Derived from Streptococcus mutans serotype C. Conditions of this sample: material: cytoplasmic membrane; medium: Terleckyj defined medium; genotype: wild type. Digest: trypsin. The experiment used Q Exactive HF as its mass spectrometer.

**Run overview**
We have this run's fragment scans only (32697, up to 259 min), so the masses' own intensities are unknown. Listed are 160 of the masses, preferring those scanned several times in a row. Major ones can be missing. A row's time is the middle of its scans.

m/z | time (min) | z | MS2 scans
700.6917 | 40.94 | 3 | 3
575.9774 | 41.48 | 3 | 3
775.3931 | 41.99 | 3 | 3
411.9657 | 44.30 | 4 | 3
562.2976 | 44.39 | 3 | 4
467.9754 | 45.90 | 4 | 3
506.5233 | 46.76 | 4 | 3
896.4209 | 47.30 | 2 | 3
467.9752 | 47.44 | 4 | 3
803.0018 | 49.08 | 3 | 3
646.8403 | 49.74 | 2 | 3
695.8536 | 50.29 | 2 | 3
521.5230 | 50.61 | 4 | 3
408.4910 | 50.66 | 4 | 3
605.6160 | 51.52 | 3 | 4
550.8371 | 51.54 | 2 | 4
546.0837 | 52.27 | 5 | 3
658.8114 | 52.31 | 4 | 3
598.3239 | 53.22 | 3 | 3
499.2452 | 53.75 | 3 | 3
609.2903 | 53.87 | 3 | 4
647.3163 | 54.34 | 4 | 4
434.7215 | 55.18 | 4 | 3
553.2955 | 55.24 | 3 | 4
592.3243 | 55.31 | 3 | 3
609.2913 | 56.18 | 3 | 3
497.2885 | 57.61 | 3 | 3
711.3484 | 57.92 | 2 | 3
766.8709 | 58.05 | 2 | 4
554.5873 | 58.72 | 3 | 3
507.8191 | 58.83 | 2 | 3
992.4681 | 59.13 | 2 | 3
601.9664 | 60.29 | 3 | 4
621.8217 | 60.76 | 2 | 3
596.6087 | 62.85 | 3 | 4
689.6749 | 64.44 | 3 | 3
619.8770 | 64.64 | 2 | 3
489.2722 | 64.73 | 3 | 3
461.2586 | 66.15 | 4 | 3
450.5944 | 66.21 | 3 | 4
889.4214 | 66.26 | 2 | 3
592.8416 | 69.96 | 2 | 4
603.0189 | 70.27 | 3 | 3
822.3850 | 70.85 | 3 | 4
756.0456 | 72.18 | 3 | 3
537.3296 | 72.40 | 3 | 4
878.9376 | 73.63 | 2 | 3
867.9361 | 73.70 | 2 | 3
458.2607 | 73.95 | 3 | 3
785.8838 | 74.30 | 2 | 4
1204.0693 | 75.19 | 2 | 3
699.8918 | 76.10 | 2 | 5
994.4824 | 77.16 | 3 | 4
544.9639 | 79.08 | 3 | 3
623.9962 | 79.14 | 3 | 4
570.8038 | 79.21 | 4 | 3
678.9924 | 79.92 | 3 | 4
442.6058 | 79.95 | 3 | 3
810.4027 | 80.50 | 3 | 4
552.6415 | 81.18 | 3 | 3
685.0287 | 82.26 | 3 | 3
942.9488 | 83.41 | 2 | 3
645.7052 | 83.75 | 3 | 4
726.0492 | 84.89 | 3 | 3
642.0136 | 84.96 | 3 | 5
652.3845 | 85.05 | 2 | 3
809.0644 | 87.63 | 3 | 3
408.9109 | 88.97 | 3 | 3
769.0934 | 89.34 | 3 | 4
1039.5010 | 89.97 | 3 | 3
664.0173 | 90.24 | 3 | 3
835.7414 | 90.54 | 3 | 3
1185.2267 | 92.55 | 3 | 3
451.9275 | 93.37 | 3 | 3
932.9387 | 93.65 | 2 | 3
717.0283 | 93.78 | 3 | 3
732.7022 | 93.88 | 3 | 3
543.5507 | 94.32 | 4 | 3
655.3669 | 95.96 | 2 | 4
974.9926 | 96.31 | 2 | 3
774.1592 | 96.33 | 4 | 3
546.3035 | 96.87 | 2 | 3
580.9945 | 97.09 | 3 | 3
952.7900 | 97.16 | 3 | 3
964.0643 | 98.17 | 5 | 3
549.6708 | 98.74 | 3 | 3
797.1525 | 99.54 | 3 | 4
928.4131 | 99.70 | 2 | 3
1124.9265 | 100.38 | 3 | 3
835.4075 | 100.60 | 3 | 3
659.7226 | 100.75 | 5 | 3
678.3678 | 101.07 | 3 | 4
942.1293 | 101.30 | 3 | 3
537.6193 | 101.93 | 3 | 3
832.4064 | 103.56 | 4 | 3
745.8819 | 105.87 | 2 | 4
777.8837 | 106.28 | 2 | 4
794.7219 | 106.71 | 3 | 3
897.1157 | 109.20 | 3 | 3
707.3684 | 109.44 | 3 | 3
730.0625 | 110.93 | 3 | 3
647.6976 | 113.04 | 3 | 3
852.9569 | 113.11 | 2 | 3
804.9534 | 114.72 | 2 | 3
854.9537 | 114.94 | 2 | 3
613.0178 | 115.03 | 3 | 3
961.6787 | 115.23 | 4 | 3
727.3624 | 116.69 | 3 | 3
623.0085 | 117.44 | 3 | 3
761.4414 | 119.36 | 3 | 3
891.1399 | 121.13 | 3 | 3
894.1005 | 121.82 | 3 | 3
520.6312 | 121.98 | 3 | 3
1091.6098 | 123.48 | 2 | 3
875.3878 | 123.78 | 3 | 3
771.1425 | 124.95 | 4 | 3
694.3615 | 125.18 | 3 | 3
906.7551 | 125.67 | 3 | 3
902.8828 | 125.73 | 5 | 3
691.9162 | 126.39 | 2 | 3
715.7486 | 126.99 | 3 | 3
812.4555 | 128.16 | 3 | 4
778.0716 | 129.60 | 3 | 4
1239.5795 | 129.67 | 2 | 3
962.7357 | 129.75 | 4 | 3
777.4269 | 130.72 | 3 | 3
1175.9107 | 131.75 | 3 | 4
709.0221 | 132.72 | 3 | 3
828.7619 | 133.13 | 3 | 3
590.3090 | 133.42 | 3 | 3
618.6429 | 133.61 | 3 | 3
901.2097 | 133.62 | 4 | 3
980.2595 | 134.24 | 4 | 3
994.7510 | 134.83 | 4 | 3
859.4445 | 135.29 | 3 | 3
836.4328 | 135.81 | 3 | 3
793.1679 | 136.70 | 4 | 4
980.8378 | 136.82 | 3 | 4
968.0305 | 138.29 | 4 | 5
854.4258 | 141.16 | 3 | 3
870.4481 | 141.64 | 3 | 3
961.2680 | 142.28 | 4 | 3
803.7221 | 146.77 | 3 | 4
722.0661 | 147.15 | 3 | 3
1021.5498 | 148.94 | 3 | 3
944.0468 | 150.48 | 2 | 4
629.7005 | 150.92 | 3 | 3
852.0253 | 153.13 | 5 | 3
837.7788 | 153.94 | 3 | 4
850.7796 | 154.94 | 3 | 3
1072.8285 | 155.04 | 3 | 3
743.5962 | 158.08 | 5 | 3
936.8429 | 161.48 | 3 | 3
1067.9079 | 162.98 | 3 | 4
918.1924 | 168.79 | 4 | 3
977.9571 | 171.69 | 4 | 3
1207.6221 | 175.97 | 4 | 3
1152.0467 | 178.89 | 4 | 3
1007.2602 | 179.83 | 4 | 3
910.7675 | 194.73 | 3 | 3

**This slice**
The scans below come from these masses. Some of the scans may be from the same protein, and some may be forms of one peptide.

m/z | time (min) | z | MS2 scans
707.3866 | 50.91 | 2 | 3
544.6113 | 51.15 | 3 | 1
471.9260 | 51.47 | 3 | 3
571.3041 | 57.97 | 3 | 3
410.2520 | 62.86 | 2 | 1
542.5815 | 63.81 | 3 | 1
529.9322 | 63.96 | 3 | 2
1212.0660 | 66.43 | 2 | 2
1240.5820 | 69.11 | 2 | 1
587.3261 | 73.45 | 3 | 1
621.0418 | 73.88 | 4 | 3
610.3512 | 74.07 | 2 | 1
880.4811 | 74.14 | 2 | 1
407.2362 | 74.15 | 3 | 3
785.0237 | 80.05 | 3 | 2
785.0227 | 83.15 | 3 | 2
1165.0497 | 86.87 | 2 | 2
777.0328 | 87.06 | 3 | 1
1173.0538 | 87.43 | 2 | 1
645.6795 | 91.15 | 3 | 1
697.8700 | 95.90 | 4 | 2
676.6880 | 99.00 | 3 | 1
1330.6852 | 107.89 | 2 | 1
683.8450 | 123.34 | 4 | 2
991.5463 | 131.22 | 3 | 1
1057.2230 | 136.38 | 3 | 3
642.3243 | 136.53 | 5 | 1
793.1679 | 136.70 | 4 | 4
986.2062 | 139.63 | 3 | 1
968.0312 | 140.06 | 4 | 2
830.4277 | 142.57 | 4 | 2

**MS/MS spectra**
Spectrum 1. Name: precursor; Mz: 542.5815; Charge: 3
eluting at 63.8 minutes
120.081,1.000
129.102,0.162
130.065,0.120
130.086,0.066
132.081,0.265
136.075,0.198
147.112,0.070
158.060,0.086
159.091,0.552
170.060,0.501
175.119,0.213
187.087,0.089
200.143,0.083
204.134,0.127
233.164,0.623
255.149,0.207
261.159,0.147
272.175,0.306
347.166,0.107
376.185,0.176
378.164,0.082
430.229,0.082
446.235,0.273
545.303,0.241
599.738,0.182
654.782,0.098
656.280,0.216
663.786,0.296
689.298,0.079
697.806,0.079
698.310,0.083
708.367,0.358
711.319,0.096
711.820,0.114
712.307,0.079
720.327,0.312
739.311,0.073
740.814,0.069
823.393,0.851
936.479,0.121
Possible sequences:
1) WIC[Carbamidomethyl]EQAGVTLPEGK + a calcium ion in place of two protons (+37.947 Da) (site open) (prob. 0.40)
What each peak is: 147.112 -> y1; 204.134 -> y2; 430.229 -> y4; 663.786 -> y12++; 720.327 -> y13++; 129.102 -> y1-H2O; 130.086 -> y1-NH3; 654.782 -> y12-H2O++; 711.319 -> y13-H2O++; 711.820 -> y13-NH3++; 272.175 -> a2; 159.091 -> W immonium

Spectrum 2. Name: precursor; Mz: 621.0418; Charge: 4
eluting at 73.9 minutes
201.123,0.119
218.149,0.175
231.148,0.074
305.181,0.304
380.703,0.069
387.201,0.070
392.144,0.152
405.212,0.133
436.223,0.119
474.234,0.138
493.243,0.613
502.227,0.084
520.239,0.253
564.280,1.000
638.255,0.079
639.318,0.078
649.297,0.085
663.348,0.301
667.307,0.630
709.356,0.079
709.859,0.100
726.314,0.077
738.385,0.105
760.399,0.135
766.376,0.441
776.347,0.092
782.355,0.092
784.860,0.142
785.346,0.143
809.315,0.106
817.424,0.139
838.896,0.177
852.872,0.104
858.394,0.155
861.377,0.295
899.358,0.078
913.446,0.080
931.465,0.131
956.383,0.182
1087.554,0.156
Possible sequences:
1) KFEDFVFN[Deamidated]DNHGVNGPVAGMSAK (prob. 0.50)
2) KFEDFVFNDN[Deamidated]HGVNGPVAGMSAK (prob. 0.45)
The peaks do not settle the modification site.
What each peak is for the first candidate: 218.149 -> y2; 305.181 -> y3; 436.223 -> y4; 493.243 -> y5; 564.280 -> y6; 663.348 -> y7; 760.399 -> y8; 380.703 -> y8++; 817.424 -> y9; 931.465 -> y10; 1087.554 -> y12; 784.860 -> y16++; 858.394 -> y17++; 405.212 -> b3; 520.239 -> b4; 667.307 -> b5; 766.376 -> b6; 913.446 -> b7; 726.314 -> b12++; 861.377 -> b15++; 201.123 -> y2-NH3; 776.347 -> y16-NH3++; 387.201 -> b3-H2O; 502.227 -> b4-H2O; 649.297 -> b5-H2O; 852.872 -> b15-NH3++; 738.385 -> a6; 392.144 -> int(FED)

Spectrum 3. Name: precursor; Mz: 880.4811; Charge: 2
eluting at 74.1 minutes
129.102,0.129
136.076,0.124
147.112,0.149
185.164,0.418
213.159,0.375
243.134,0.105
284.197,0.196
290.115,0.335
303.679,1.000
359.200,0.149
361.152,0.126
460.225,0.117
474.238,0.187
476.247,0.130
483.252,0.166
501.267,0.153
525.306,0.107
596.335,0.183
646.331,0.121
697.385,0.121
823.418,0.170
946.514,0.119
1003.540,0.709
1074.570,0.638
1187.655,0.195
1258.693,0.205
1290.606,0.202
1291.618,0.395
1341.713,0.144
Possible sequences:
1) IVAAM[Oxidation]ALAGSEASLQLAK (prob. 0.90)
What each peak is: 147.112 -> y1; 946.514 -> y9; 1003.540 -> y10; 1074.570 -> y11; 1187.655 -> y12; 1258.693 -> y13; 213.159 -> b2; 284.197 -> b3; 129.102 -> y1-H2O; 185.164 -> a2; 290.115 -> int(AAM[Oxidation]); 361.152 -> int(AAM[Oxidation]A)

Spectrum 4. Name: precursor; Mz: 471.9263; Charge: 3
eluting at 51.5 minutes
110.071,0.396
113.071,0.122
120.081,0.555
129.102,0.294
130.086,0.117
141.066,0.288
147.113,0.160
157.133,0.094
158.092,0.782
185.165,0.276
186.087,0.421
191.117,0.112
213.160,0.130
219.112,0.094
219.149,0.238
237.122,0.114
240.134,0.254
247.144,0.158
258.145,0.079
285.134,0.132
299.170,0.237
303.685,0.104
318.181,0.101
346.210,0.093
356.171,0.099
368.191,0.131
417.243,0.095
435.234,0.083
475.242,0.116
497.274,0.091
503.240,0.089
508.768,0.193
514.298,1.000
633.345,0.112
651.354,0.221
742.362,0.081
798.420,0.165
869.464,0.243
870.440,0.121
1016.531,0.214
Possible sequences:
1) NAIVFAFHPAAQK (prob. 0.99)
What each peak is: 147.113 -> y1; 346.210 -> y3; 417.243 -> y4; 514.298 -> y5; 651.354 -> y6; 798.420 -> y7; 869.464 -> y8; 435.234 -> y8++; 1016.531 -> y9; 508.768 -> y9++; 186.087 -> b2; 299.170 -> b3; 129.102 -> y1-H2O; 130.086 -> y1-NH3; 258.145 -> y2-NH3; 497.274 -> y5-NH3; 158.092 -> a2; 185.165 -> int(IV-CO); 191.117 -> int(FA-CO); 213.160 -> int(IV); 219.112 -> int(FA); 219.149 -> int(VF-CO); 240.134 -> int(PAA); 247.144 -> int(VF); 285.134 -> int(FH); 318.181 -> int(VFA); 356.171 -> int(AFH); 368.191 -> int(PAAQ); 503.240 -> int(FAFH); 110.071 -> H immonium; 120.081 -> F immonium

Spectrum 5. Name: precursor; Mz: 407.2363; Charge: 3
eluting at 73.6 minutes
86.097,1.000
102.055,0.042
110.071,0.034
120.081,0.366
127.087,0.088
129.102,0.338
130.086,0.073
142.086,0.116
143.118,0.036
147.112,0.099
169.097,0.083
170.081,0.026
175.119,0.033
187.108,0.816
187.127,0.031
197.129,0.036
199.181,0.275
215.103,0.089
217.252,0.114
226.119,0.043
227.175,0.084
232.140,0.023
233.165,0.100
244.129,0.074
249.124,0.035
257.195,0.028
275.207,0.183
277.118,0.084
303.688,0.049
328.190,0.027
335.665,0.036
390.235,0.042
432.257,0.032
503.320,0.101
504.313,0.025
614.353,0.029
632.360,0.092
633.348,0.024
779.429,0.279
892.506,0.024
Possible sequences:
1) DVLLFELDKK (prob. 0.99)
What each peak is: 147.112 -> y1; 275.207 -> y2; 390.235 -> y3; 503.320 -> y4; 632.360 -> y5; 779.429 -> y6; 892.506 -> y7; 215.103 -> b2; 328.190 -> b3; 129.102 -> y1-H2O; 130.086 -> y1-NH3; 257.195 -> y2-H2O; 614.353 -> y5-H2O; 187.108 -> a2; 199.181 -> int(LL-CO); 227.175 -> int(LL); 244.129 -> int(DK); 249.124 -> int(FE-CO); 277.118 -> int(FE); 86.097 -> L/I immonium; 102.055 -> E immonium; 120.081 -> F immonium

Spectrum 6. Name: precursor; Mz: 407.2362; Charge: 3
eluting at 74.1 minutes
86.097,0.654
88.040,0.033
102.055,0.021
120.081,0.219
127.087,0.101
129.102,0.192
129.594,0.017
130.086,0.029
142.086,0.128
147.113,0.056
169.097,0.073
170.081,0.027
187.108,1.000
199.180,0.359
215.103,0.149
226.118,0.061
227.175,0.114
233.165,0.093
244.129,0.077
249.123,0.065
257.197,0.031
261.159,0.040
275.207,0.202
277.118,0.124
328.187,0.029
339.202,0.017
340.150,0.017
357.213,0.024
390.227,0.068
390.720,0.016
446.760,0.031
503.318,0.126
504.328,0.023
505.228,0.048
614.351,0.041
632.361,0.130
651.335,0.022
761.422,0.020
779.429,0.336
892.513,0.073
The same precursor as scan 5. Recurring here: scan 5's b2, b3, y1, y2, y4, y5, y6 and y7.
Possible sequences:
1) DVLLFELDKK (prob. 0.99)
What each peak is: 147.113 -> y1; 275.207 -> y2; 503.318 -> y4; 632.361 -> y5; 779.429 -> y6; 892.513 -> y7; 446.760 -> y7++; 215.103 -> b2; 328.187 -> b3; 129.102 -> y1-H2O; 130.086 -> y1-NH3; 257.197 -> y2-H2O; 129.594 -> y2-NH3++; 614.351 -> y5-H2O; 761.422 -> y6-H2O; 88.040 -> a1; 187.108 -> a2; 199.180 -> int(LL-CO); 227.175 -> int(LL); 233.165 -> int(LF-CO); 244.129 -> int(DK); 249.123 -> int(FE-CO); 261.159 -> int(LF); 277.118 -> int(FE); 357.213 -> int(LDK); 505.228 -> int(FELD); 86.097 -> L/I immonium; 102.055 -> E immonium; 120.081 -> F immonium

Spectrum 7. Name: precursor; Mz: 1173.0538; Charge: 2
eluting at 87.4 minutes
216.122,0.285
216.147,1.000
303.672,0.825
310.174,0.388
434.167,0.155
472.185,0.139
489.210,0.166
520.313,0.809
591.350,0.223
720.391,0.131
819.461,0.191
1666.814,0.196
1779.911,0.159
Possible sequences:
1) FDNGM[Oxidation]IC[Carbamidomethyl]ATENSAVVEAPIYK (prob. 0.90)
What each peak is: 310.174 -> y2; 520.313 -> y4; 591.350 -> y5; 720.391 -> y6; 819.461 -> y7; 434.167 -> b4

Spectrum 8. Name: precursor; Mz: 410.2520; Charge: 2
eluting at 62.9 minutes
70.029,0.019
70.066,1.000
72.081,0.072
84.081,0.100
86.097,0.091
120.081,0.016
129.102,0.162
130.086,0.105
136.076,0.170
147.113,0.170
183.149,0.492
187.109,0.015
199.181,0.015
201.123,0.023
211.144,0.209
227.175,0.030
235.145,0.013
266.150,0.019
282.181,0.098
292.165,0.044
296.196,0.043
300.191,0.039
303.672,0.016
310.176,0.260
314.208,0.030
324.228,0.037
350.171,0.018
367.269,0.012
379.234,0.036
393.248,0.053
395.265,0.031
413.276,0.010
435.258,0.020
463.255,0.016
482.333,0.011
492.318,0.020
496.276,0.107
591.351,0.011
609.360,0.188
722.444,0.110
Possible sequences:
1) PLLSVYK (prob. 0.99)
What each peak is: 147.113 -> y1; 310.176 -> y2; 496.276 -> y4; 609.360 -> y5; 722.444 -> y6; 211.144 -> b2; 324.228 -> b3; 129.102 -> y1-H2O; 130.086 -> y1-NH3; 292.165 -> y2-H2O; 591.351 -> y5-H2O; 393.248 -> b4-H2O; 492.318 -> b5-H2O; 183.149 -> a2; 187.109 -> int(SV); 199.181 -> int(LL-CO); 201.123 -> int(LS); 227.175 -> int(LL); 282.181 -> int(LSV-H2O); 296.196 -> int(LLS-H2O); 300.191 -> int(LSV); 314.208 -> int(LLS); 350.171 -> int(SVY); 413.276 -> int(LLSV); 463.255 -> int(LSVY); 70.066 -> P immonium; 72.081 -> V immonium; 84.081 -> K-NH3 immonium; 86.097 -> L/I immonium; 136.076 -> Y immonium

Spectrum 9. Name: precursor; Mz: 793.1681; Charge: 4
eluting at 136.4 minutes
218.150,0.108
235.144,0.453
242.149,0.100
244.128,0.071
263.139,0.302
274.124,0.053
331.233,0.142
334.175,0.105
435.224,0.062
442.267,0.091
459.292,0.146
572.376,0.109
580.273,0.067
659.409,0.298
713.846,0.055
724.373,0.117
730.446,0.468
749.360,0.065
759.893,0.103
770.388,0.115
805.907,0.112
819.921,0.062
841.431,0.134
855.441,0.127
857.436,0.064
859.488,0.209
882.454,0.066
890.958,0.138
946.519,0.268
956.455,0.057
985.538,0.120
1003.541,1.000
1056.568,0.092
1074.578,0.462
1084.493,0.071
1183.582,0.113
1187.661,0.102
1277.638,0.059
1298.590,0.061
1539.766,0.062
Relative to scan 3, the neutral mass is about 1409.70 Da heavier. Recurring here: that scan's y9, y10, y11 and y12.
Possible sequences:
1) VYATYTQEQVDKIVAAMALAGSEASLQLAK (prob. 0.99)
What each peak is: 218.150 -> y2; 331.233 -> y3; 459.292 -> y4; 572.376 -> y5; 659.409 -> y6; 730.446 -> y7; 859.488 -> y8; 946.519 -> y9; 1003.541 -> y10; 1074.578 -> y11; 1187.661 -> y12; 263.139 -> b2; 334.175 -> b3; 435.224 -> b4; 1084.493 -> b9; 1298.590 -> b11; 713.846 -> b12++; 1539.766 -> b13; 770.388 -> b13++; 819.921 -> b14++; 855.441 -> b15++; 890.958 -> b16++; 442.267 -> y4-NH3; 985.538 -> y10-H2O; 1056.568 -> y11-H2O; 580.273 -> b5-H2O; 882.454 -> b16-NH3++; 235.144 -> a2; 242.149 -> int(LQ); 244.128 -> int(DK); 274.124 -> int(AAM)

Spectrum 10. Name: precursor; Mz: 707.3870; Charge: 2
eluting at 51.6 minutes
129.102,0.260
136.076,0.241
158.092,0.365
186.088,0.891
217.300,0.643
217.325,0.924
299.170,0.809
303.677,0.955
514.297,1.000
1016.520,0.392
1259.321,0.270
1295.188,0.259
Same neutral mass as scan 4, at another charge and at about the same time. Recurring here: scan 4's b2, b3, y5 and y9.
Possible sequences:
1) NAIVFAFHPAAQK (prob. 0.90)
What each peak is: 514.297 -> y5; 1016.520 -> y9; 186.088 -> b2; 299.170 -> b3; 129.102 -> y1-H2O; 158.092 -> a2

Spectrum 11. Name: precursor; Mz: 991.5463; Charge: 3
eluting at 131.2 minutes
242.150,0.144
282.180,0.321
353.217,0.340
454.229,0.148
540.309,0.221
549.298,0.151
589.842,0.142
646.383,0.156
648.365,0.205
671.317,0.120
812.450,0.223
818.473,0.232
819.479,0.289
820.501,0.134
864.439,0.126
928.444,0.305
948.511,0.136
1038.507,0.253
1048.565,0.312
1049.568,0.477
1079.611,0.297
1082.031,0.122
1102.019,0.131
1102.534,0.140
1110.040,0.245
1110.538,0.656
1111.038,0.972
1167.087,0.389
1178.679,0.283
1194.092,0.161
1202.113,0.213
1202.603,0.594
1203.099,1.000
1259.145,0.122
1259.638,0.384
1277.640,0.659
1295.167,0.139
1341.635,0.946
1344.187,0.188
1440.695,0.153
Possible sequences:
1) VAGSIEIAAPLGVLAGIVPTTNPTSTTM[Oxidation]FK (prob. 0.60)
What each peak is: 928.444 -> y8; 1341.635 -> y12; 671.317 -> y12++; 1440.695 -> y13; 812.450 -> b9; 1079.611 -> b12; 1178.679 -> b13; 1277.640 -> y12-CH4SO

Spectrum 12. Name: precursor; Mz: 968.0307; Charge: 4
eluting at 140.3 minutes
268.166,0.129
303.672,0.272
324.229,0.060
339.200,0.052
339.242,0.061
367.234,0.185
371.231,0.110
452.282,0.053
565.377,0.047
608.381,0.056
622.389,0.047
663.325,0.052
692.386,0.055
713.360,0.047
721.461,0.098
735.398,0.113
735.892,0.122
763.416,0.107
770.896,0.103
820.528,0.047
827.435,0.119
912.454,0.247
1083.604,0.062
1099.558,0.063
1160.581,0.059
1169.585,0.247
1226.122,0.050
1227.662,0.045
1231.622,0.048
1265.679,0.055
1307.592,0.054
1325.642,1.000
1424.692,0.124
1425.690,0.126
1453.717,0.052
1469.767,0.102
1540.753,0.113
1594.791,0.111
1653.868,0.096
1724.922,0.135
Possible sequences:
1) TVGIIGEDKVAGSIEIAAPLGVLAGIVPTTNPTSTTMFK (prob. 0.60)
What each peak is: 912.454 -> y8; 1325.642 -> y12; 663.325 -> y12++; 1424.692 -> y13; 1594.791 -> y15; 371.231 -> b4; 1083.604 -> b11; 1227.662 -> b13; 1469.767 -> b15; 735.398 -> b15++; 1724.922 -> b18; 268.166 -> int(PLG); 367.234 -> int(PLGV); 1425.690 -> y13 isotope

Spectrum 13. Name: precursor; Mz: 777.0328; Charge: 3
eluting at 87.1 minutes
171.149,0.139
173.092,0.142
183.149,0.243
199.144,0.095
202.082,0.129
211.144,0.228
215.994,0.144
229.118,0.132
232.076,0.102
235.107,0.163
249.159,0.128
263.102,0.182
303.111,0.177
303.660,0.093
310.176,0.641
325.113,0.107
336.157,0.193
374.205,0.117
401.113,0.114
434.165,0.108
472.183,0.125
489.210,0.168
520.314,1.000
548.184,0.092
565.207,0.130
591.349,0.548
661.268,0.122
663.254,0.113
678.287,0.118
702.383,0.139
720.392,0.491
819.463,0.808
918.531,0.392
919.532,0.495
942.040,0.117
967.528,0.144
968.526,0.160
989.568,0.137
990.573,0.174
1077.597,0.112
Against scan 7, the neutral mass is about 16.02 Da lighter. The peaks in common include scan 7's b4, y2, y4, y5, y6 and y7.
Possible sequences:
1) FDNGMIC[Carbamidomethyl]ATENSAVVEAPIYK (prob. 0.99)
What each peak is: 310.176 -> y2; 520.314 -> y4; 591.349 -> y5; 720.392 -> y6; 819.463 -> y7; 918.531 -> y8; 989.568 -> y9; 263.102 -> b2; 434.165 -> b4; 565.207 -> b5; 678.287 -> b6; 702.383 -> y6-H2O; 548.184 -> b5-NH3; 661.268 -> b6-NH3; 235.107 -> a2; 171.149 -> int(VV-CO); 173.092 -> int(AT); 183.149 -> int(PI-CO); 199.144 -> int(VV); 202.082 -> int(NS); 211.144 -> int(PI); 229.118 -> int(VE); 232.076 -> int(C[Carbamidomethyl]A); 303.111 -> int(NGM); 374.205 -> int(PIY)

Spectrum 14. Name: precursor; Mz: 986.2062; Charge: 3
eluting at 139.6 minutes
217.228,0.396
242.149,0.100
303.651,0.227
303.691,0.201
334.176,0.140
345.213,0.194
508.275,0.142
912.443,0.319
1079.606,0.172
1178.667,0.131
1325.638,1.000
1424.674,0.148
Possible sequences:
1) VAGSIEIAAPLGVLAGIVPTTNPTSTTMFK (prob. 0.60)
What each peak is: 912.443 -> y8; 1325.638 -> y12; 1079.606 -> b12; 1178.667 -> b13; 242.149 -> int(LAG)

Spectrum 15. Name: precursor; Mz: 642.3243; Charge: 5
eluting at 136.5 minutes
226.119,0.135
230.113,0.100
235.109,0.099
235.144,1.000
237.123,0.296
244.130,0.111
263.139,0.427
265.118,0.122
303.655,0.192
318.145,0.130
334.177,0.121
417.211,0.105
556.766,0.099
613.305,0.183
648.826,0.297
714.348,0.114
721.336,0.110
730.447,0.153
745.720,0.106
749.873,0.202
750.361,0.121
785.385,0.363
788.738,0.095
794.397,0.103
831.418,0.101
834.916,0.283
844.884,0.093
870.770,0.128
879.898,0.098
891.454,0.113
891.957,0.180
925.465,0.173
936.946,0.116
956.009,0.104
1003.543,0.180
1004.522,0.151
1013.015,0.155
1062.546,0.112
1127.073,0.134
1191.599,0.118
Compared with scan 9, the neutral mass is about 37.94 Da heavier. The peaks in common include scan 9's b2, b3 and y7.
Possible sequences:
1) VYATYTQEQVDKIVAAMALAGSEASLQLAK and a calcium ion in place of two protons (+37.947 Da), position not fixed by the fragments (prob. 0.90)
What each peak is: 730.447 -> y7; 556.766 -> y11++; 613.305 -> y12++; 648.826 -> y13++; 714.348 -> y14++; 749.873 -> y15++; 785.385 -> y16++; 834.916 -> y17++; 891.454 -> y18++; 1013.015 -> y20++; 1062.546 -> y21++; 794.397 -> y23+++; 870.770 -> y25+++; 263.139 -> b2; 334.177 -> b3; 1004.522 -> y20-NH3++; 417.211 -> b4-H2O; 235.144 -> a2; 230.113 -> int(TQ); 235.109 -> int(YA); 237.123 -> int(TY-CO); 244.130 -> int(DK); 265.118 -> int(TY); 891.957 -> y18++ isotope

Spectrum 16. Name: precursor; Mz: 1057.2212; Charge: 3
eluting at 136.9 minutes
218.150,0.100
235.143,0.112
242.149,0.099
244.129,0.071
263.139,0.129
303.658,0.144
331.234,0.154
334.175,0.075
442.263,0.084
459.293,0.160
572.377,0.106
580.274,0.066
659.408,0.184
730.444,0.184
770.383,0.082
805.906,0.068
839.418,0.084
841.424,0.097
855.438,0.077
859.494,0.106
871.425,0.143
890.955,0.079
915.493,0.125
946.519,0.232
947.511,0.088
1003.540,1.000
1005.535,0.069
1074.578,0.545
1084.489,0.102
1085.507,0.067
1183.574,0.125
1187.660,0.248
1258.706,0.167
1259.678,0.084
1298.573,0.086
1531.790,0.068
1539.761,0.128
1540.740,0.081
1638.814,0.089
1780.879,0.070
Same neutral mass as scan 9, in a different charge state. The peaks in common include scan 9's y5, y6, y7, y8, y9, y10, y11 and y12.
Possible sequences:
1) VYATYTQEQVDKIVAAMALAGSEASLQLAK (prob. 0.99)
What each peak is: 218.150 -> y2; 331.234 -> y3; 459.293 -> y4; 572.377 -> y5; 659.408 -> y6; 730.444 -> y7; 859.494 -> y8; 946.519 -> y9; 1003.540 -> y10; 1074.578 -> y11; 1187.660 -> y12; 1258.706 -> y13; 1531.790 -> y16; 263.139 -> b2; 334.175 -> b3; 1084.489 -> b9; 1183.574 -> b10; 1298.573 -> b11; 1539.761 -> b13; 770.383 -> b13++; 1638.814 -> b14; 855.438 -> b15++; 1780.879 -> b16; 890.955 -> b16++; 442.263 -> y4-NH3; 580.274 -> b5-H2O; 235.143 -> a2; 242.149 -> int(LQ); 244.129 -> int(DK)

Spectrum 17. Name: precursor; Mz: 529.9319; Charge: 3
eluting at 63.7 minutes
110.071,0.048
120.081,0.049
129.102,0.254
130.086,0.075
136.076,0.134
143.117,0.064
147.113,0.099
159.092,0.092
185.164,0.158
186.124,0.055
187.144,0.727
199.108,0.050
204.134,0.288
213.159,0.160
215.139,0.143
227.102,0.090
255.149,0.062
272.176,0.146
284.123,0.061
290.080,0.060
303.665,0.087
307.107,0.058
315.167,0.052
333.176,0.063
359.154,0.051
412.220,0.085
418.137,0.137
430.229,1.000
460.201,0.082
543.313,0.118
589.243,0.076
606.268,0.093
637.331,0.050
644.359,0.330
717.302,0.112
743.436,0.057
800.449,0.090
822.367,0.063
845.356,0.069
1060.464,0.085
Possible sequences:
1) WIC[Carbamidomethyl]EQAGVTLPEGK (prob. 0.99)
What each peak is: 147.113 -> y1; 204.134 -> y2; 333.176 -> y3; 430.229 -> y4; 543.313 -> y5; 644.359 -> y6; 800.449 -> y8; 460.201 -> b3; 589.243 -> b4; 717.302 -> b5; 845.356 -> b7; 129.102 -> y1-H2O; 130.086 -> y1-NH3; 186.124 -> y2-H2O; 315.167 -> y3-H2O; 412.220 -> y4-H2O; 272.176 -> a2; 187.144 -> int(TL-CO); 199.108 -> int(PE-CO); 215.139 -> int(TL); 227.102 -> int(PE); 284.123 -> int(PEG); 290.080 -> int(C[Carbamidomethyl]E); 418.137 -> int(C[Carbamidomethyl]EQ); 159.092 -> W immonium

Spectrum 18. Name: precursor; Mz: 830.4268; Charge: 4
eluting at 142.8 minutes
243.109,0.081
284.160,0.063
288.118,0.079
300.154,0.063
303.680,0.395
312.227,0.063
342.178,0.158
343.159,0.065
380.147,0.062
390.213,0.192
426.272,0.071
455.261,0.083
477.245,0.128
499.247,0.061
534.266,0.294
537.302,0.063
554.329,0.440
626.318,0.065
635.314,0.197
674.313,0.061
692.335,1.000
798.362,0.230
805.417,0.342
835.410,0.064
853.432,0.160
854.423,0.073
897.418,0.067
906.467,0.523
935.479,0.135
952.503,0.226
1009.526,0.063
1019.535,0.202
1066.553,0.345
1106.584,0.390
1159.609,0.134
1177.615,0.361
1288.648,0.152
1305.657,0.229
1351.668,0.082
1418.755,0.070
Possible sequences:
1) VLVNQPDSVGGIGDVYTDALQASLTLGTGSWGK (prob. 0.99)
What each peak is: 390.213 -> y3; 477.245 -> y4; 534.266 -> y5; 635.314 -> y6; 692.335 -> y7; 805.417 -> y8; 906.467 -> y9; 1019.535 -> y10; 1106.584 -> y11; 1177.615 -> y12; 1305.657 -> y13; 1418.755 -> y14; 312.227 -> b3; 426.272 -> b4; 554.329 -> b5; 853.432 -> b8; 952.503 -> b9; 1009.526 -> b10; 1066.553 -> b11; 1351.668 -> b14; 674.313 -> y7-H2O; 1159.609 -> y12-H2O; 1288.648 -> y13-NH3; 537.302 -> b5-NH3; 935.479 -> b9-NH3; 243.109 -> int(NQ); 288.118 -> int(TDA); 300.154 -> int(DAL); 342.178 -> int(VNQ); 343.159 -> int(GIGD); 380.147 -> int(YTD); 455.261 -> int(LVNQ)

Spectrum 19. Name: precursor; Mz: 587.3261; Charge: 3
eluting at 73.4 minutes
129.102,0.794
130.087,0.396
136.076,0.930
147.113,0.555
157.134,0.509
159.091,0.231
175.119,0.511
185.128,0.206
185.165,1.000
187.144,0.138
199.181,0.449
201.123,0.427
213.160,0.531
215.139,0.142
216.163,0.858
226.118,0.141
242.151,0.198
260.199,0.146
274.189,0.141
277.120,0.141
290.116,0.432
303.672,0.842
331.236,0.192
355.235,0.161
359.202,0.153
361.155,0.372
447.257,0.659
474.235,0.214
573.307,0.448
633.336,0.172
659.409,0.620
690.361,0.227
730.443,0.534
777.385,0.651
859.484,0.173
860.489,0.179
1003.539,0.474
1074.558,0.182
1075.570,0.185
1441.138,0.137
The same neutral mass as scan 3, in a different charge state. The peaks in common include scan 3's b2, y1 and y10.
Possible sequences:
1) IVAAM[Oxidation]ALAGSEASLQLAK (prob. 0.99)
What each peak is: 147.113 -> y1; 331.236 -> y3; 659.409 -> y6; 730.443 -> y7; 859.484 -> y8; 1003.539 -> y10; 213.160 -> b2; 355.235 -> b4; 573.307 -> b6; 129.102 -> y1-H2O; 130.087 -> y1-NH3; 201.123 -> y2-NH3; 185.165 -> a2; 242.151 -> int(VAA); 290.116 -> int(AAM[Oxidation]); 361.155 -> int(AAM[Oxidation]A); 860.489 -> y8 isotope

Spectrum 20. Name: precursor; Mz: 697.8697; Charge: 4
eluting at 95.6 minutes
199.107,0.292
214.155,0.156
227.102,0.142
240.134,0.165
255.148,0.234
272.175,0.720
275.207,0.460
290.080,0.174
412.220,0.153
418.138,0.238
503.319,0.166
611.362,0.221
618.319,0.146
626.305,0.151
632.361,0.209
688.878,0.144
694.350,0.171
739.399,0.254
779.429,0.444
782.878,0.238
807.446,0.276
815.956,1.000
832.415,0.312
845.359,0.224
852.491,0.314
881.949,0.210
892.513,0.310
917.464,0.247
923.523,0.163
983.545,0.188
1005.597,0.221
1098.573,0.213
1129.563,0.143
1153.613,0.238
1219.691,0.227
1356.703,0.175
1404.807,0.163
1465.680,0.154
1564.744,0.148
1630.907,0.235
Compared with scan 17, this peptide measures about 1200.68 Da heavier. Shared peaks include scan 17's b7. Shifted by that mass: that scan's y2 to 1404.807 (y12 here), y4 to 1630.907 (y14 here).
Possible sequences:
1) WIC[Carbamidomethyl]EQAGVTLPEGKDVLLFELDKK (prob. 0.90)
What each peak is: 275.207 -> y2; 503.319 -> y4; 632.361 -> y5; 779.429 -> y6; 892.513 -> y7; 1005.597 -> y8; 1219.691 -> y10; 1404.807 -> y12; 1630.907 -> y14; 815.956 -> y14++; 845.359 -> b7; 807.446 -> y14-NH3++; 272.175 -> a2; 199.107 -> int(PE-CO); 227.102 -> int(PE); 290.080 -> int(C[Carbamidomethyl]E); 412.220 -> int(PEGK); 418.138 -> int(C[Carbamidomethyl]EQ)

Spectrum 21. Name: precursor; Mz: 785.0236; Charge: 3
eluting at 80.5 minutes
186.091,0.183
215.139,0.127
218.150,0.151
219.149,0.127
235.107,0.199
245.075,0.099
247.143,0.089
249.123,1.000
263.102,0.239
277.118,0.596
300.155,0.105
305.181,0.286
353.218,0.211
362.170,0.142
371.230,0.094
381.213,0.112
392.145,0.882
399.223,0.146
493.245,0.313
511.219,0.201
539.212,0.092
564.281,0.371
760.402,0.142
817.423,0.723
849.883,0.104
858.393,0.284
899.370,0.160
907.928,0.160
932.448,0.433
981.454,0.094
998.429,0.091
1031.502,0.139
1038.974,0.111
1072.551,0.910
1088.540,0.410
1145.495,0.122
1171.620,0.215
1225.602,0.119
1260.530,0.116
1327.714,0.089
Possible sequences:
1) FEDFVFNDNHGVN[Deamidated]GPVAGMSAK (prob. 0.99)
What each peak is: 218.150 -> y2; 305.181 -> y3; 493.245 -> y5; 564.281 -> y6; 760.402 -> y8; 817.423 -> y9; 932.448 -> y10; 1088.540 -> y12; 1225.602 -> y13; 858.393 -> y17++; 907.928 -> y18++; 981.454 -> y19++; 1038.974 -> y20++; 277.118 -> b2; 392.145 -> b3; 539.212 -> b4; 849.883 -> y17-NH3++; 249.123 -> a2; 511.219 -> a4; 219.149 -> int(FV-CO); 235.107 -> int(DF-CO); 245.075 -> int(ED); 247.143 -> int(FV); 263.102 -> int(DF); 362.170 -> int(DFV)

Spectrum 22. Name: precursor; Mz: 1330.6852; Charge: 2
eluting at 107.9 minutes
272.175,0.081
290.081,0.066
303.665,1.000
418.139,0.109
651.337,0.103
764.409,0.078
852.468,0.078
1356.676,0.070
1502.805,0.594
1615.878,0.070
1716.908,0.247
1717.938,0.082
Relative to scan 20, the neutral mass is about 128.09 Da lighter. Shifted by that mass: scan 20's y6 to 651.337 (y5 here), y7 to 764.409 (y6 here), y14 to 1502.805 (y13 here).
Possible sequences:
1) WIC[Carbamidomethyl]EQAGVTLPEGKDVLLFELDK (prob. 0.60)
What each peak is: 651.337 -> y5; 764.409 -> y6; 1502.805 -> y13; 1615.878 -> y14; 1716.908 -> y15; 272.175 -> a2

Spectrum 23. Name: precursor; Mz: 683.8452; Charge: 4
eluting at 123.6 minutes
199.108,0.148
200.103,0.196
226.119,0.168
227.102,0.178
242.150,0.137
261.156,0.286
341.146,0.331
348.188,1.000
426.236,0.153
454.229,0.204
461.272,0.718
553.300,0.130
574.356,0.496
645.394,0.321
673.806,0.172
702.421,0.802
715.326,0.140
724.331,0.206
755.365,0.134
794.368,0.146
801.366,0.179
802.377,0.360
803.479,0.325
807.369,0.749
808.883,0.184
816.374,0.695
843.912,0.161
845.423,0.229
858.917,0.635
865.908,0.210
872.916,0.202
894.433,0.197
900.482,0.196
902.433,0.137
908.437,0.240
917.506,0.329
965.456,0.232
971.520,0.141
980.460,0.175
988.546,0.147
Possible sequences:
1) AGAPENIVQWIETPSIANTGALISNK and a calcium ion in place of two protons (+37.947 Da), position not fixed by the fragments (prob. 0.40)
What each peak is: 261.156 -> y2; 348.188 -> y3; 461.272 -> y4; 574.356 -> y5; 645.394 -> y6; 702.421 -> y7; 917.506 -> y9; 988.546 -> y10; 200.103 -> b3; 900.482 -> y9-NH3; 971.520 -> y10-NH3; 226.119 -> int(GAP); 242.150 -> int(GAL); 341.146 -> int(PEN); 454.229 -> int(PENI); 553.300 -> int(PENIV)

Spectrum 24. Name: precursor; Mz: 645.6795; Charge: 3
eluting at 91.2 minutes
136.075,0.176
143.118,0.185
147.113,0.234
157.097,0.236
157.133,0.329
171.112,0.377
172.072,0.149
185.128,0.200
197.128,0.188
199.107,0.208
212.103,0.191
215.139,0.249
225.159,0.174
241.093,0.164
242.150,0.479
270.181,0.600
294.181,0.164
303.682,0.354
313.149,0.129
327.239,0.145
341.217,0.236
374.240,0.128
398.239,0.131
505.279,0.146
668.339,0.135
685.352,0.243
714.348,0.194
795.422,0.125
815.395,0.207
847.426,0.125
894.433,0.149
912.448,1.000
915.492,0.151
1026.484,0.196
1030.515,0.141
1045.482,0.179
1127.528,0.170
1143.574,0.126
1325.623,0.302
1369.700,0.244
Possible sequences:
1) GVLAGIVPTTNPTSTTMFK (prob. 0.99)
What each peak is: 147.113 -> y1; 294.181 -> y2; 714.348 -> y6; 815.395 -> y7; 912.448 -> y8; 1026.484 -> y9; 1127.528 -> y10; 157.097 -> b2; 270.181 -> b3; 341.217 -> b4; 398.239 -> b5; 894.433 -> y8-H2O; 143.118 -> int(GI-CO); 157.133 -> int(LA-CO); 171.112 -> int(GI); 185.128 -> int(LA); 197.128 -> int(VP); 199.107 -> int(PT); 212.103 -> int(NP); 242.150 -> int(LAG); 313.149 -> int(TNP)

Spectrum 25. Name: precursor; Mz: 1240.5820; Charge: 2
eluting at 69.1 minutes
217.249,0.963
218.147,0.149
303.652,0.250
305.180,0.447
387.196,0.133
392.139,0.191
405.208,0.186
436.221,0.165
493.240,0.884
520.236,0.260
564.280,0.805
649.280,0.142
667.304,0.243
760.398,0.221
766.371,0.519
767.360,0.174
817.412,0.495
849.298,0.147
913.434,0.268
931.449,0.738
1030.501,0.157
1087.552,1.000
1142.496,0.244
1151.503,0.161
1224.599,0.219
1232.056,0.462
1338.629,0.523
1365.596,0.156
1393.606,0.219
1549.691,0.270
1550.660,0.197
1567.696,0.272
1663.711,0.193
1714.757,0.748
Relative to scan 21, this peptide measures about 127.10 Da heavier. Recurring here: scan 21's y2, y3, y5, y6, y8 and y9.
Possible sequences:
1) KFEDFVFNDNHGVNGPVAGMSAK (prob. 0.99)
What each peak is: 218.147 -> y2; 305.180 -> y3; 436.221 -> y4; 493.240 -> y5; 564.280 -> y6; 760.398 -> y8; 817.412 -> y9; 931.449 -> y10; 1087.552 -> y12; 1224.599 -> y13; 1338.629 -> y14; 1567.696 -> y16; 1714.757 -> y17; 405.208 -> b3; 520.236 -> b4; 667.304 -> b5; 766.371 -> b6; 913.434 -> b7; 1142.496 -> b9; 1393.606 -> b11; 1549.691 -> b13; 1663.711 -> b14; 1550.660 -> y16-NH3; 387.196 -> b3-H2O; 649.280 -> b5-H2O; 1232.056 -> precursor-NH3++; 392.139 -> int(FED)

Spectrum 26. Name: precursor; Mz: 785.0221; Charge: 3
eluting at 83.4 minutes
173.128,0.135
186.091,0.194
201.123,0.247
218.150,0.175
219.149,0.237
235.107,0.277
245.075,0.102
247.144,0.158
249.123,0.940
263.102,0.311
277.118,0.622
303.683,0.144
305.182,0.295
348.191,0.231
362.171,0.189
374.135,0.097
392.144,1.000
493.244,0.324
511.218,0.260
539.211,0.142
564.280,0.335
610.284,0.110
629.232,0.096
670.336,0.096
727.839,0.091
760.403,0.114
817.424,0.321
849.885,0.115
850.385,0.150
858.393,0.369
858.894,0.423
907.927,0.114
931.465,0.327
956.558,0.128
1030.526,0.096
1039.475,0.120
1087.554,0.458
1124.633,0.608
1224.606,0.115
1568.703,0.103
Same precursor as scan 21, but 3 min later. A modification may sit on another residue here, which would move the fragments between the two sites. Shared peaks include scan 21's y2, y3, y5, y6, y8, y9, y17++ and y18++.
Possible sequences:
1) FEDFVFNDN[Deamidated]HGVNGPVAGMSAK (prob. 0.85)
2) FEDFVFN[Deamidated]DNHGVNGPVAGMSAK (prob. 0.15)
The peaks do not settle the modification site.
What each peak is for the first candidate: 218.150 -> y2; 305.182 -> y3; 493.244 -> y5; 564.280 -> y6; 760.403 -> y8; 817.424 -> y9; 931.465 -> y10; 1030.526 -> y11; 1087.554 -> y12; 1224.606 -> y13; 727.839 -> y15++; 1568.703 -> y16; 858.393 -> y17++; 907.927 -> y18++; 277.118 -> b2; 392.144 -> b3; 539.211 -> b4; 201.123 -> y2-NH3; 849.885 -> y17-NH3++; 374.135 -> b3-H2O; 249.123 -> a2; 511.218 -> a4; 219.149 -> int(FV-CO); 235.107 -> int(DF-CO); 245.075 -> int(ED); 247.144 -> int(FV); 263.102 -> int(DF); 362.171 -> int(DFV); 850.385 -> y17-NH3++ isotope; 858.894 -> y17++ isotope

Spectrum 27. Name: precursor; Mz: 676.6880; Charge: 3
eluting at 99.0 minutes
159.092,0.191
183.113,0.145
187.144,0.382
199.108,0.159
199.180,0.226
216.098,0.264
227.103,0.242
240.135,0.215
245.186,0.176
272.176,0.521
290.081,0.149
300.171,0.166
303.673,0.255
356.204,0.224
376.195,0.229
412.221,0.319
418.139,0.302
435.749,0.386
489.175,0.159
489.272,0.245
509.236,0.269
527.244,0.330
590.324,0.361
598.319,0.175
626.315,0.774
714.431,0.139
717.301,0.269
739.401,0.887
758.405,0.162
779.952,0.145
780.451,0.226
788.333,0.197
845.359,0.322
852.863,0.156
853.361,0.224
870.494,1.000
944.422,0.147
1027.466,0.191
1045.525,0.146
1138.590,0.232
Relative to scan 17, the neutral mass is about 440.27 Da heavier. Recurring here: that scan's b5 and b7. Moved by the same mass: that scan's y4 to 870.494 (y8 here).
Possible sequences:
1) WIC[Carbamidomethyl]EQAGVTLPEGKDVLL (prob. 0.90)
What each peak is: 245.186 -> y2; 870.494 -> y8; 435.749 -> y8++; 300.171 -> b2; 717.301 -> b5; 788.333 -> b6; 845.359 -> b7; 944.422 -> b8; 1027.466 -> b9-H2O; 272.176 -> a2; 412.221 -> int(PEGK); 418.139 -> int(C[Carbamidomethyl]EQ); 489.175 -> int(C[Carbamidomethyl]EQA); 527.244 -> int(PEGKD); 626.315 -> int(PEGKDV); 159.092 -> W immonium

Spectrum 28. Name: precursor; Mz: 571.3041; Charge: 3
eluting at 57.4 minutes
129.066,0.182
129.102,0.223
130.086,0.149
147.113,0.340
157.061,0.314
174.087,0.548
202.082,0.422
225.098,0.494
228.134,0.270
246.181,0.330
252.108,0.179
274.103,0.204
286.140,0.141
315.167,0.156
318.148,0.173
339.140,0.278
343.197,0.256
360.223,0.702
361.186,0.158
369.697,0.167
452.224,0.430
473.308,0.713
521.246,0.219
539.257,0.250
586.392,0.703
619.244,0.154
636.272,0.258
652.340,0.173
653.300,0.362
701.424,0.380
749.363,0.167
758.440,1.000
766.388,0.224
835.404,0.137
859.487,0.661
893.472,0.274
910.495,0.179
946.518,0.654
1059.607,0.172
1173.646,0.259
Possible sequences:
1) NSLSHNLSTGDLLNVK (prob. 0.99)
What each peak is: 147.113 -> y1; 246.181 -> y2; 360.223 -> y3; 473.308 -> y4; 586.392 -> y5; 701.424 -> y6; 758.440 -> y7; 859.487 -> y8; 946.518 -> y9; 1059.607 -> y10; 1173.646 -> y11; 202.082 -> b2; 315.167 -> b3; 539.257 -> b5; 653.300 -> b6; 766.388 -> b7; 129.102 -> y1-H2O; 130.086 -> y1-NH3; 343.197 -> y3-NH3; 521.246 -> b5-H2O; 636.272 -> b6-NH3; 318.148 -> b6-H2O++; 749.363 -> b7-NH3; 835.404 -> b8-H2O; 174.087 -> a2; 225.098 -> int(SH); 228.134 -> int(NL); 252.108 -> int(HN); 274.103 -> int(TGD); 286.140 -> int(GDL); 339.140 -> int(SHN); 452.224 -> int(LSHN)

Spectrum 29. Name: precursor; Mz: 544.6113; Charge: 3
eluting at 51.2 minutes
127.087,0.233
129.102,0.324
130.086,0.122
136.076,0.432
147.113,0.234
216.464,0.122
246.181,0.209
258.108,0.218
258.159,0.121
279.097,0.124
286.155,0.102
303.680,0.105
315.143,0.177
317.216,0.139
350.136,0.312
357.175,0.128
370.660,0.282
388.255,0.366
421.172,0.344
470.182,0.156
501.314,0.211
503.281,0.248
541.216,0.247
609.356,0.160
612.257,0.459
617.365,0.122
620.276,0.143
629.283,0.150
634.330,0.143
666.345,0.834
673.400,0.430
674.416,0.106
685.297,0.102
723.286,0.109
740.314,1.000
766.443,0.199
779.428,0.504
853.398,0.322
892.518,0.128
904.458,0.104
Possible sequences:
1) C[Propionamide]SAHAAQILYDAAVK (prob. 0.70)
What each peak is: 147.113 -> y1; 246.181 -> y2; 317.216 -> y3; 388.255 -> y4; 503.281 -> y5; 666.345 -> y6; 779.428 -> y7; 892.518 -> y8; 470.182 -> b4; 541.216 -> b5; 612.257 -> b6; 740.314 -> b7; 370.660 -> b7++; 853.398 -> b8; 129.102 -> y1-H2O; 130.086 -> y1-NH3; 723.286 -> b7-NH3; 258.108 -> int(DAA); 279.097 -> int(YD); 350.136 -> int(YDA); 357.175 -> int(DAAV); 421.172 -> int(YDAA); 136.076 -> Y immonium

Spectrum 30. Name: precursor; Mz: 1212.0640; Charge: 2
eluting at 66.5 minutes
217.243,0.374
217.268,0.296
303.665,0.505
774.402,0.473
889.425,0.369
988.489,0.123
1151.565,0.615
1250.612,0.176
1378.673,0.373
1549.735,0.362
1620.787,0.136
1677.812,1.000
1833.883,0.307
Possible sequences:
1) SGNPSM[Oxidation]GVGAGNGAVYVDATANLER (prob. 0.90)
What each peak is: 774.402 -> y7; 889.425 -> y8; 988.489 -> y9; 1151.565 -> y10; 1250.612 -> y11; 1378.673 -> y13; 1549.735 -> y15; 1620.787 -> y16; 1677.812 -> y17; 1833.883 -> y19

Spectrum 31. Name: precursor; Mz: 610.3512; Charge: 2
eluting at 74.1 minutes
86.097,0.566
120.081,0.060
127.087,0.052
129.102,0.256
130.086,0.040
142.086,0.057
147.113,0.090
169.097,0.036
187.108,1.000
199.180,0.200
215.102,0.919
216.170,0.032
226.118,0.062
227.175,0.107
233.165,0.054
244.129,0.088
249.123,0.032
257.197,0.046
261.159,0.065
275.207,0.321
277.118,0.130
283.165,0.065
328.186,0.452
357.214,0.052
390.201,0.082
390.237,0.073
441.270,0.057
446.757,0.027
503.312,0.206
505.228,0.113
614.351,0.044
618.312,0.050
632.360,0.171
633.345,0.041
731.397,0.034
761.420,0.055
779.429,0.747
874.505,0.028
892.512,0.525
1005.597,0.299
The same neutral mass as scan 5, in a different charge state and at about the same time. Shared peaks include that scan's b2, b3, y1, y2, y3, y5, y6 and y7.
Possible sequences:
1) DVLLFELDKK (prob. 0.99)
What each peak is: 147.113 -> y1; 275.207 -> y2; 390.237 -> y3; 632.360 -> y5; 779.429 -> y6; 892.512 -> y7; 446.757 -> y7++; 1005.597 -> y8; 215.102 -> b2; 328.186 -> b3; 441.270 -> b4; 129.102 -> y1-H2O; 130.086 -> y1-NH3; 257.197 -> y2-H2O; 614.351 -> y5-H2O; 761.420 -> y6-H2O; 874.505 -> y7-H2O; 187.108 -> a2; 199.180 -> int(LL-CO); 227.175 -> int(LL); 233.165 -> int(LF-CO); 244.129 -> int(DK); 249.123 -> int(FE-CO); 261.159 -> int(LF); 277.118 -> int(FE); 357.214 -> int(LDK); 390.201 -> int(LFE); 505.228 -> int(FELD); 86.097 -> L/I immonium; 120.081 -> F immonium

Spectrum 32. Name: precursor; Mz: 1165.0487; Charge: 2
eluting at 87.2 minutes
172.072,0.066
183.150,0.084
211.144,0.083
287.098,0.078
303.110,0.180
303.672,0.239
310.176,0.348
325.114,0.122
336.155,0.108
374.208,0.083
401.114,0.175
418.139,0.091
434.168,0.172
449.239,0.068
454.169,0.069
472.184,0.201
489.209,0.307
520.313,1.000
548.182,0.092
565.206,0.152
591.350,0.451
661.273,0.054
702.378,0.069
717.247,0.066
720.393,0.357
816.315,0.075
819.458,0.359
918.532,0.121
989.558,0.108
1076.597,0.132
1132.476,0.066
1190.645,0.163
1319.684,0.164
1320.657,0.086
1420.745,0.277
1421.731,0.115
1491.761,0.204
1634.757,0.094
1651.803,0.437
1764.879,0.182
The same neutral mass as scan 13, in a different charge state and at about the same time. The peaks in common include scan 13's b5, y2, y4, y5, y6, y7, y8 and y9.
Possible sequences:
1) FDNGMIC[Carbamidomethyl]ATENSAVVEAPIYK (prob. 0.99)
What each peak is: 310.176 -> y2; 520.313 -> y4; 591.350 -> y5; 720.393 -> y6; 819.458 -> y7; 918.532 -> y8; 989.558 -> y9; 1076.597 -> y10; 1190.645 -> y11; 1319.684 -> y12; 1420.745 -> y13; 1491.761 -> y14; 1651.803 -> y15; 1764.879 -> y16; 434.168 -> b4; 565.206 -> b5; 702.378 -> y6-H2O; 1634.757 -> y15-NH3; 548.182 -> b5-NH3; 661.273 -> b6-NH3; 172.072 -> int(NG); 183.150 -> int(PI-CO); 211.144 -> int(PI); 287.098 -> int(DNG); 303.110 -> int(NGM); 374.208 -> int(PIY); 418.139 -> int(DNGM)

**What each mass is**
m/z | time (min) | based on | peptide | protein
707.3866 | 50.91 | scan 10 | NAIVFAFHPAAQK | adhE
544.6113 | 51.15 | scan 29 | C[Propionamide]SAHAAQILYDAAVK (uncertain) | adhE, if the peptide is right
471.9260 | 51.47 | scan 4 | NAIVFAFHPAAQK | adhE
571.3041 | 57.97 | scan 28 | NSLSHNLSTGDLLNVK | adhE
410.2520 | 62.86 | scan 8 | PLLSVYK | adhE
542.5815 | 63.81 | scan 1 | WIC[Carbamidomethyl]EQAGVTLPEGK plus a calcium ion in place of two protons (+37.947 Da), site not determined (only a guess) | adhE, if the peptide is right
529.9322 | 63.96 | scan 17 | WIC[Carbamidomethyl]EQAGVTLPEGK | adhE
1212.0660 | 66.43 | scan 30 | SGNPSM[Oxidation]GVGAGNGAVYVDATANLER | adhE
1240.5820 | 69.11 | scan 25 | KFEDFVFNDNHGVNGPVAGMSAK | adhE
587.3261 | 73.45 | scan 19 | IVAAM[Oxidation]ALAGSEASLQLAK | adhE
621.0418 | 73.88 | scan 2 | KFEDFVFN[Deamidated]DNHGVNGPVAGMSAK (site uncertain) | adhE
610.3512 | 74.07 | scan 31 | DVLLFELDKK | adhE
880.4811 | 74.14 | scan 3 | IVAAM[Oxidation]ALAGSEASLQLAK | adhE
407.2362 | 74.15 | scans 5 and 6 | DVLLFELDKK | adhE
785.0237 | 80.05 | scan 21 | FEDFVFNDNHGVN[Deamidated]GPVAGMSAK | adhE
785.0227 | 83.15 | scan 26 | FEDFVFNDN[Deamidated]HGVNGPVAGMSAK (site uncertain) | adhE
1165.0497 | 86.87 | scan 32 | FDNGMIC[Carbamidomethyl]ATENSAVVEAPIYK | adhE
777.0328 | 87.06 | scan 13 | FDNGMIC[Carbamidomethyl]ATENSAVVEAPIYK | adhE
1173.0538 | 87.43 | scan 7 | FDNGM[Oxidation]IC[Carbamidomethyl]ATENSAVVEAPIYK | adhE
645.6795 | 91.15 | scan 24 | GVLAGIVPTTNPTSTTMFK | adhE
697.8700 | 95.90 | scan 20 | WIC[Carbamidomethyl]EQAGVTLPEGKDVLLFELDKK | adhE
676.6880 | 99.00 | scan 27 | WIC[Carbamidomethyl]EQAGVTLPEGKDVLL | adhE
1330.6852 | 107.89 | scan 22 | WIC[Carbamidomethyl]EQAGVTLPEGKDVLLFELDK (uncertain) | adhE, if the peptide is right
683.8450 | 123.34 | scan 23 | AGAPENIVQWIETPSIANTGALISNK with a calcium ion in place of two protons (+37.947 Da); the site is not settled (only a guess) | a variant or close relative of adhE, if the peptide is right
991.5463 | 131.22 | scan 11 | VAGSIEIAAPLGVLAGIVPTTNPTSTTM[Oxidation]FK (uncertain) | adhE, if the peptide is right
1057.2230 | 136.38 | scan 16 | VYATYTQEQVDKIVAAMALAGSEASLQLAK | adhE
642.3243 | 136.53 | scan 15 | VYATYTQEQVDKIVAAMALAGSEASLQLAK, carrying a calcium ion in place of two protons (+37.947 Da) at an undetermined site | adhE
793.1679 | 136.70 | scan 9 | VYATYTQEQVDKIVAAMALAGSEASLQLAK | adhE
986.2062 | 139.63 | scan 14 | VAGSIEIAAPLGVLAGIVPTTNPTSTTMFK (uncertain) | adhE, if the peptide is right
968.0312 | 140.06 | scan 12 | TVGIIGEDKVAGSIEIAAPLGVLAGIVPTTNPTSTTMFK (uncertain) | adhE, if the peptide is right
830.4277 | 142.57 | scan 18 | VLVNQPDSVGGIGDVYTDALQASLTLGTGSWGK | adhE

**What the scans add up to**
- Scans 2, 3, 4, 5, 6, 7, 8, 9, 10, 13, 15, 16, 17, 18, 19, 20, 21, 24, 25, 26, 27, 28, 30, 31 and 32: 15 peptides of Aldehyde-alcohol dehydrogenase (adhE, A0AAX1K2M4). These scans cover residues 33-62, 116-134, 143-155, 216-240, 251-271, 292-338, 351-357 and 405-453 of its 889 residues. Scans 1, 11, 12, 14, 22, 23 and 29 may belong here too.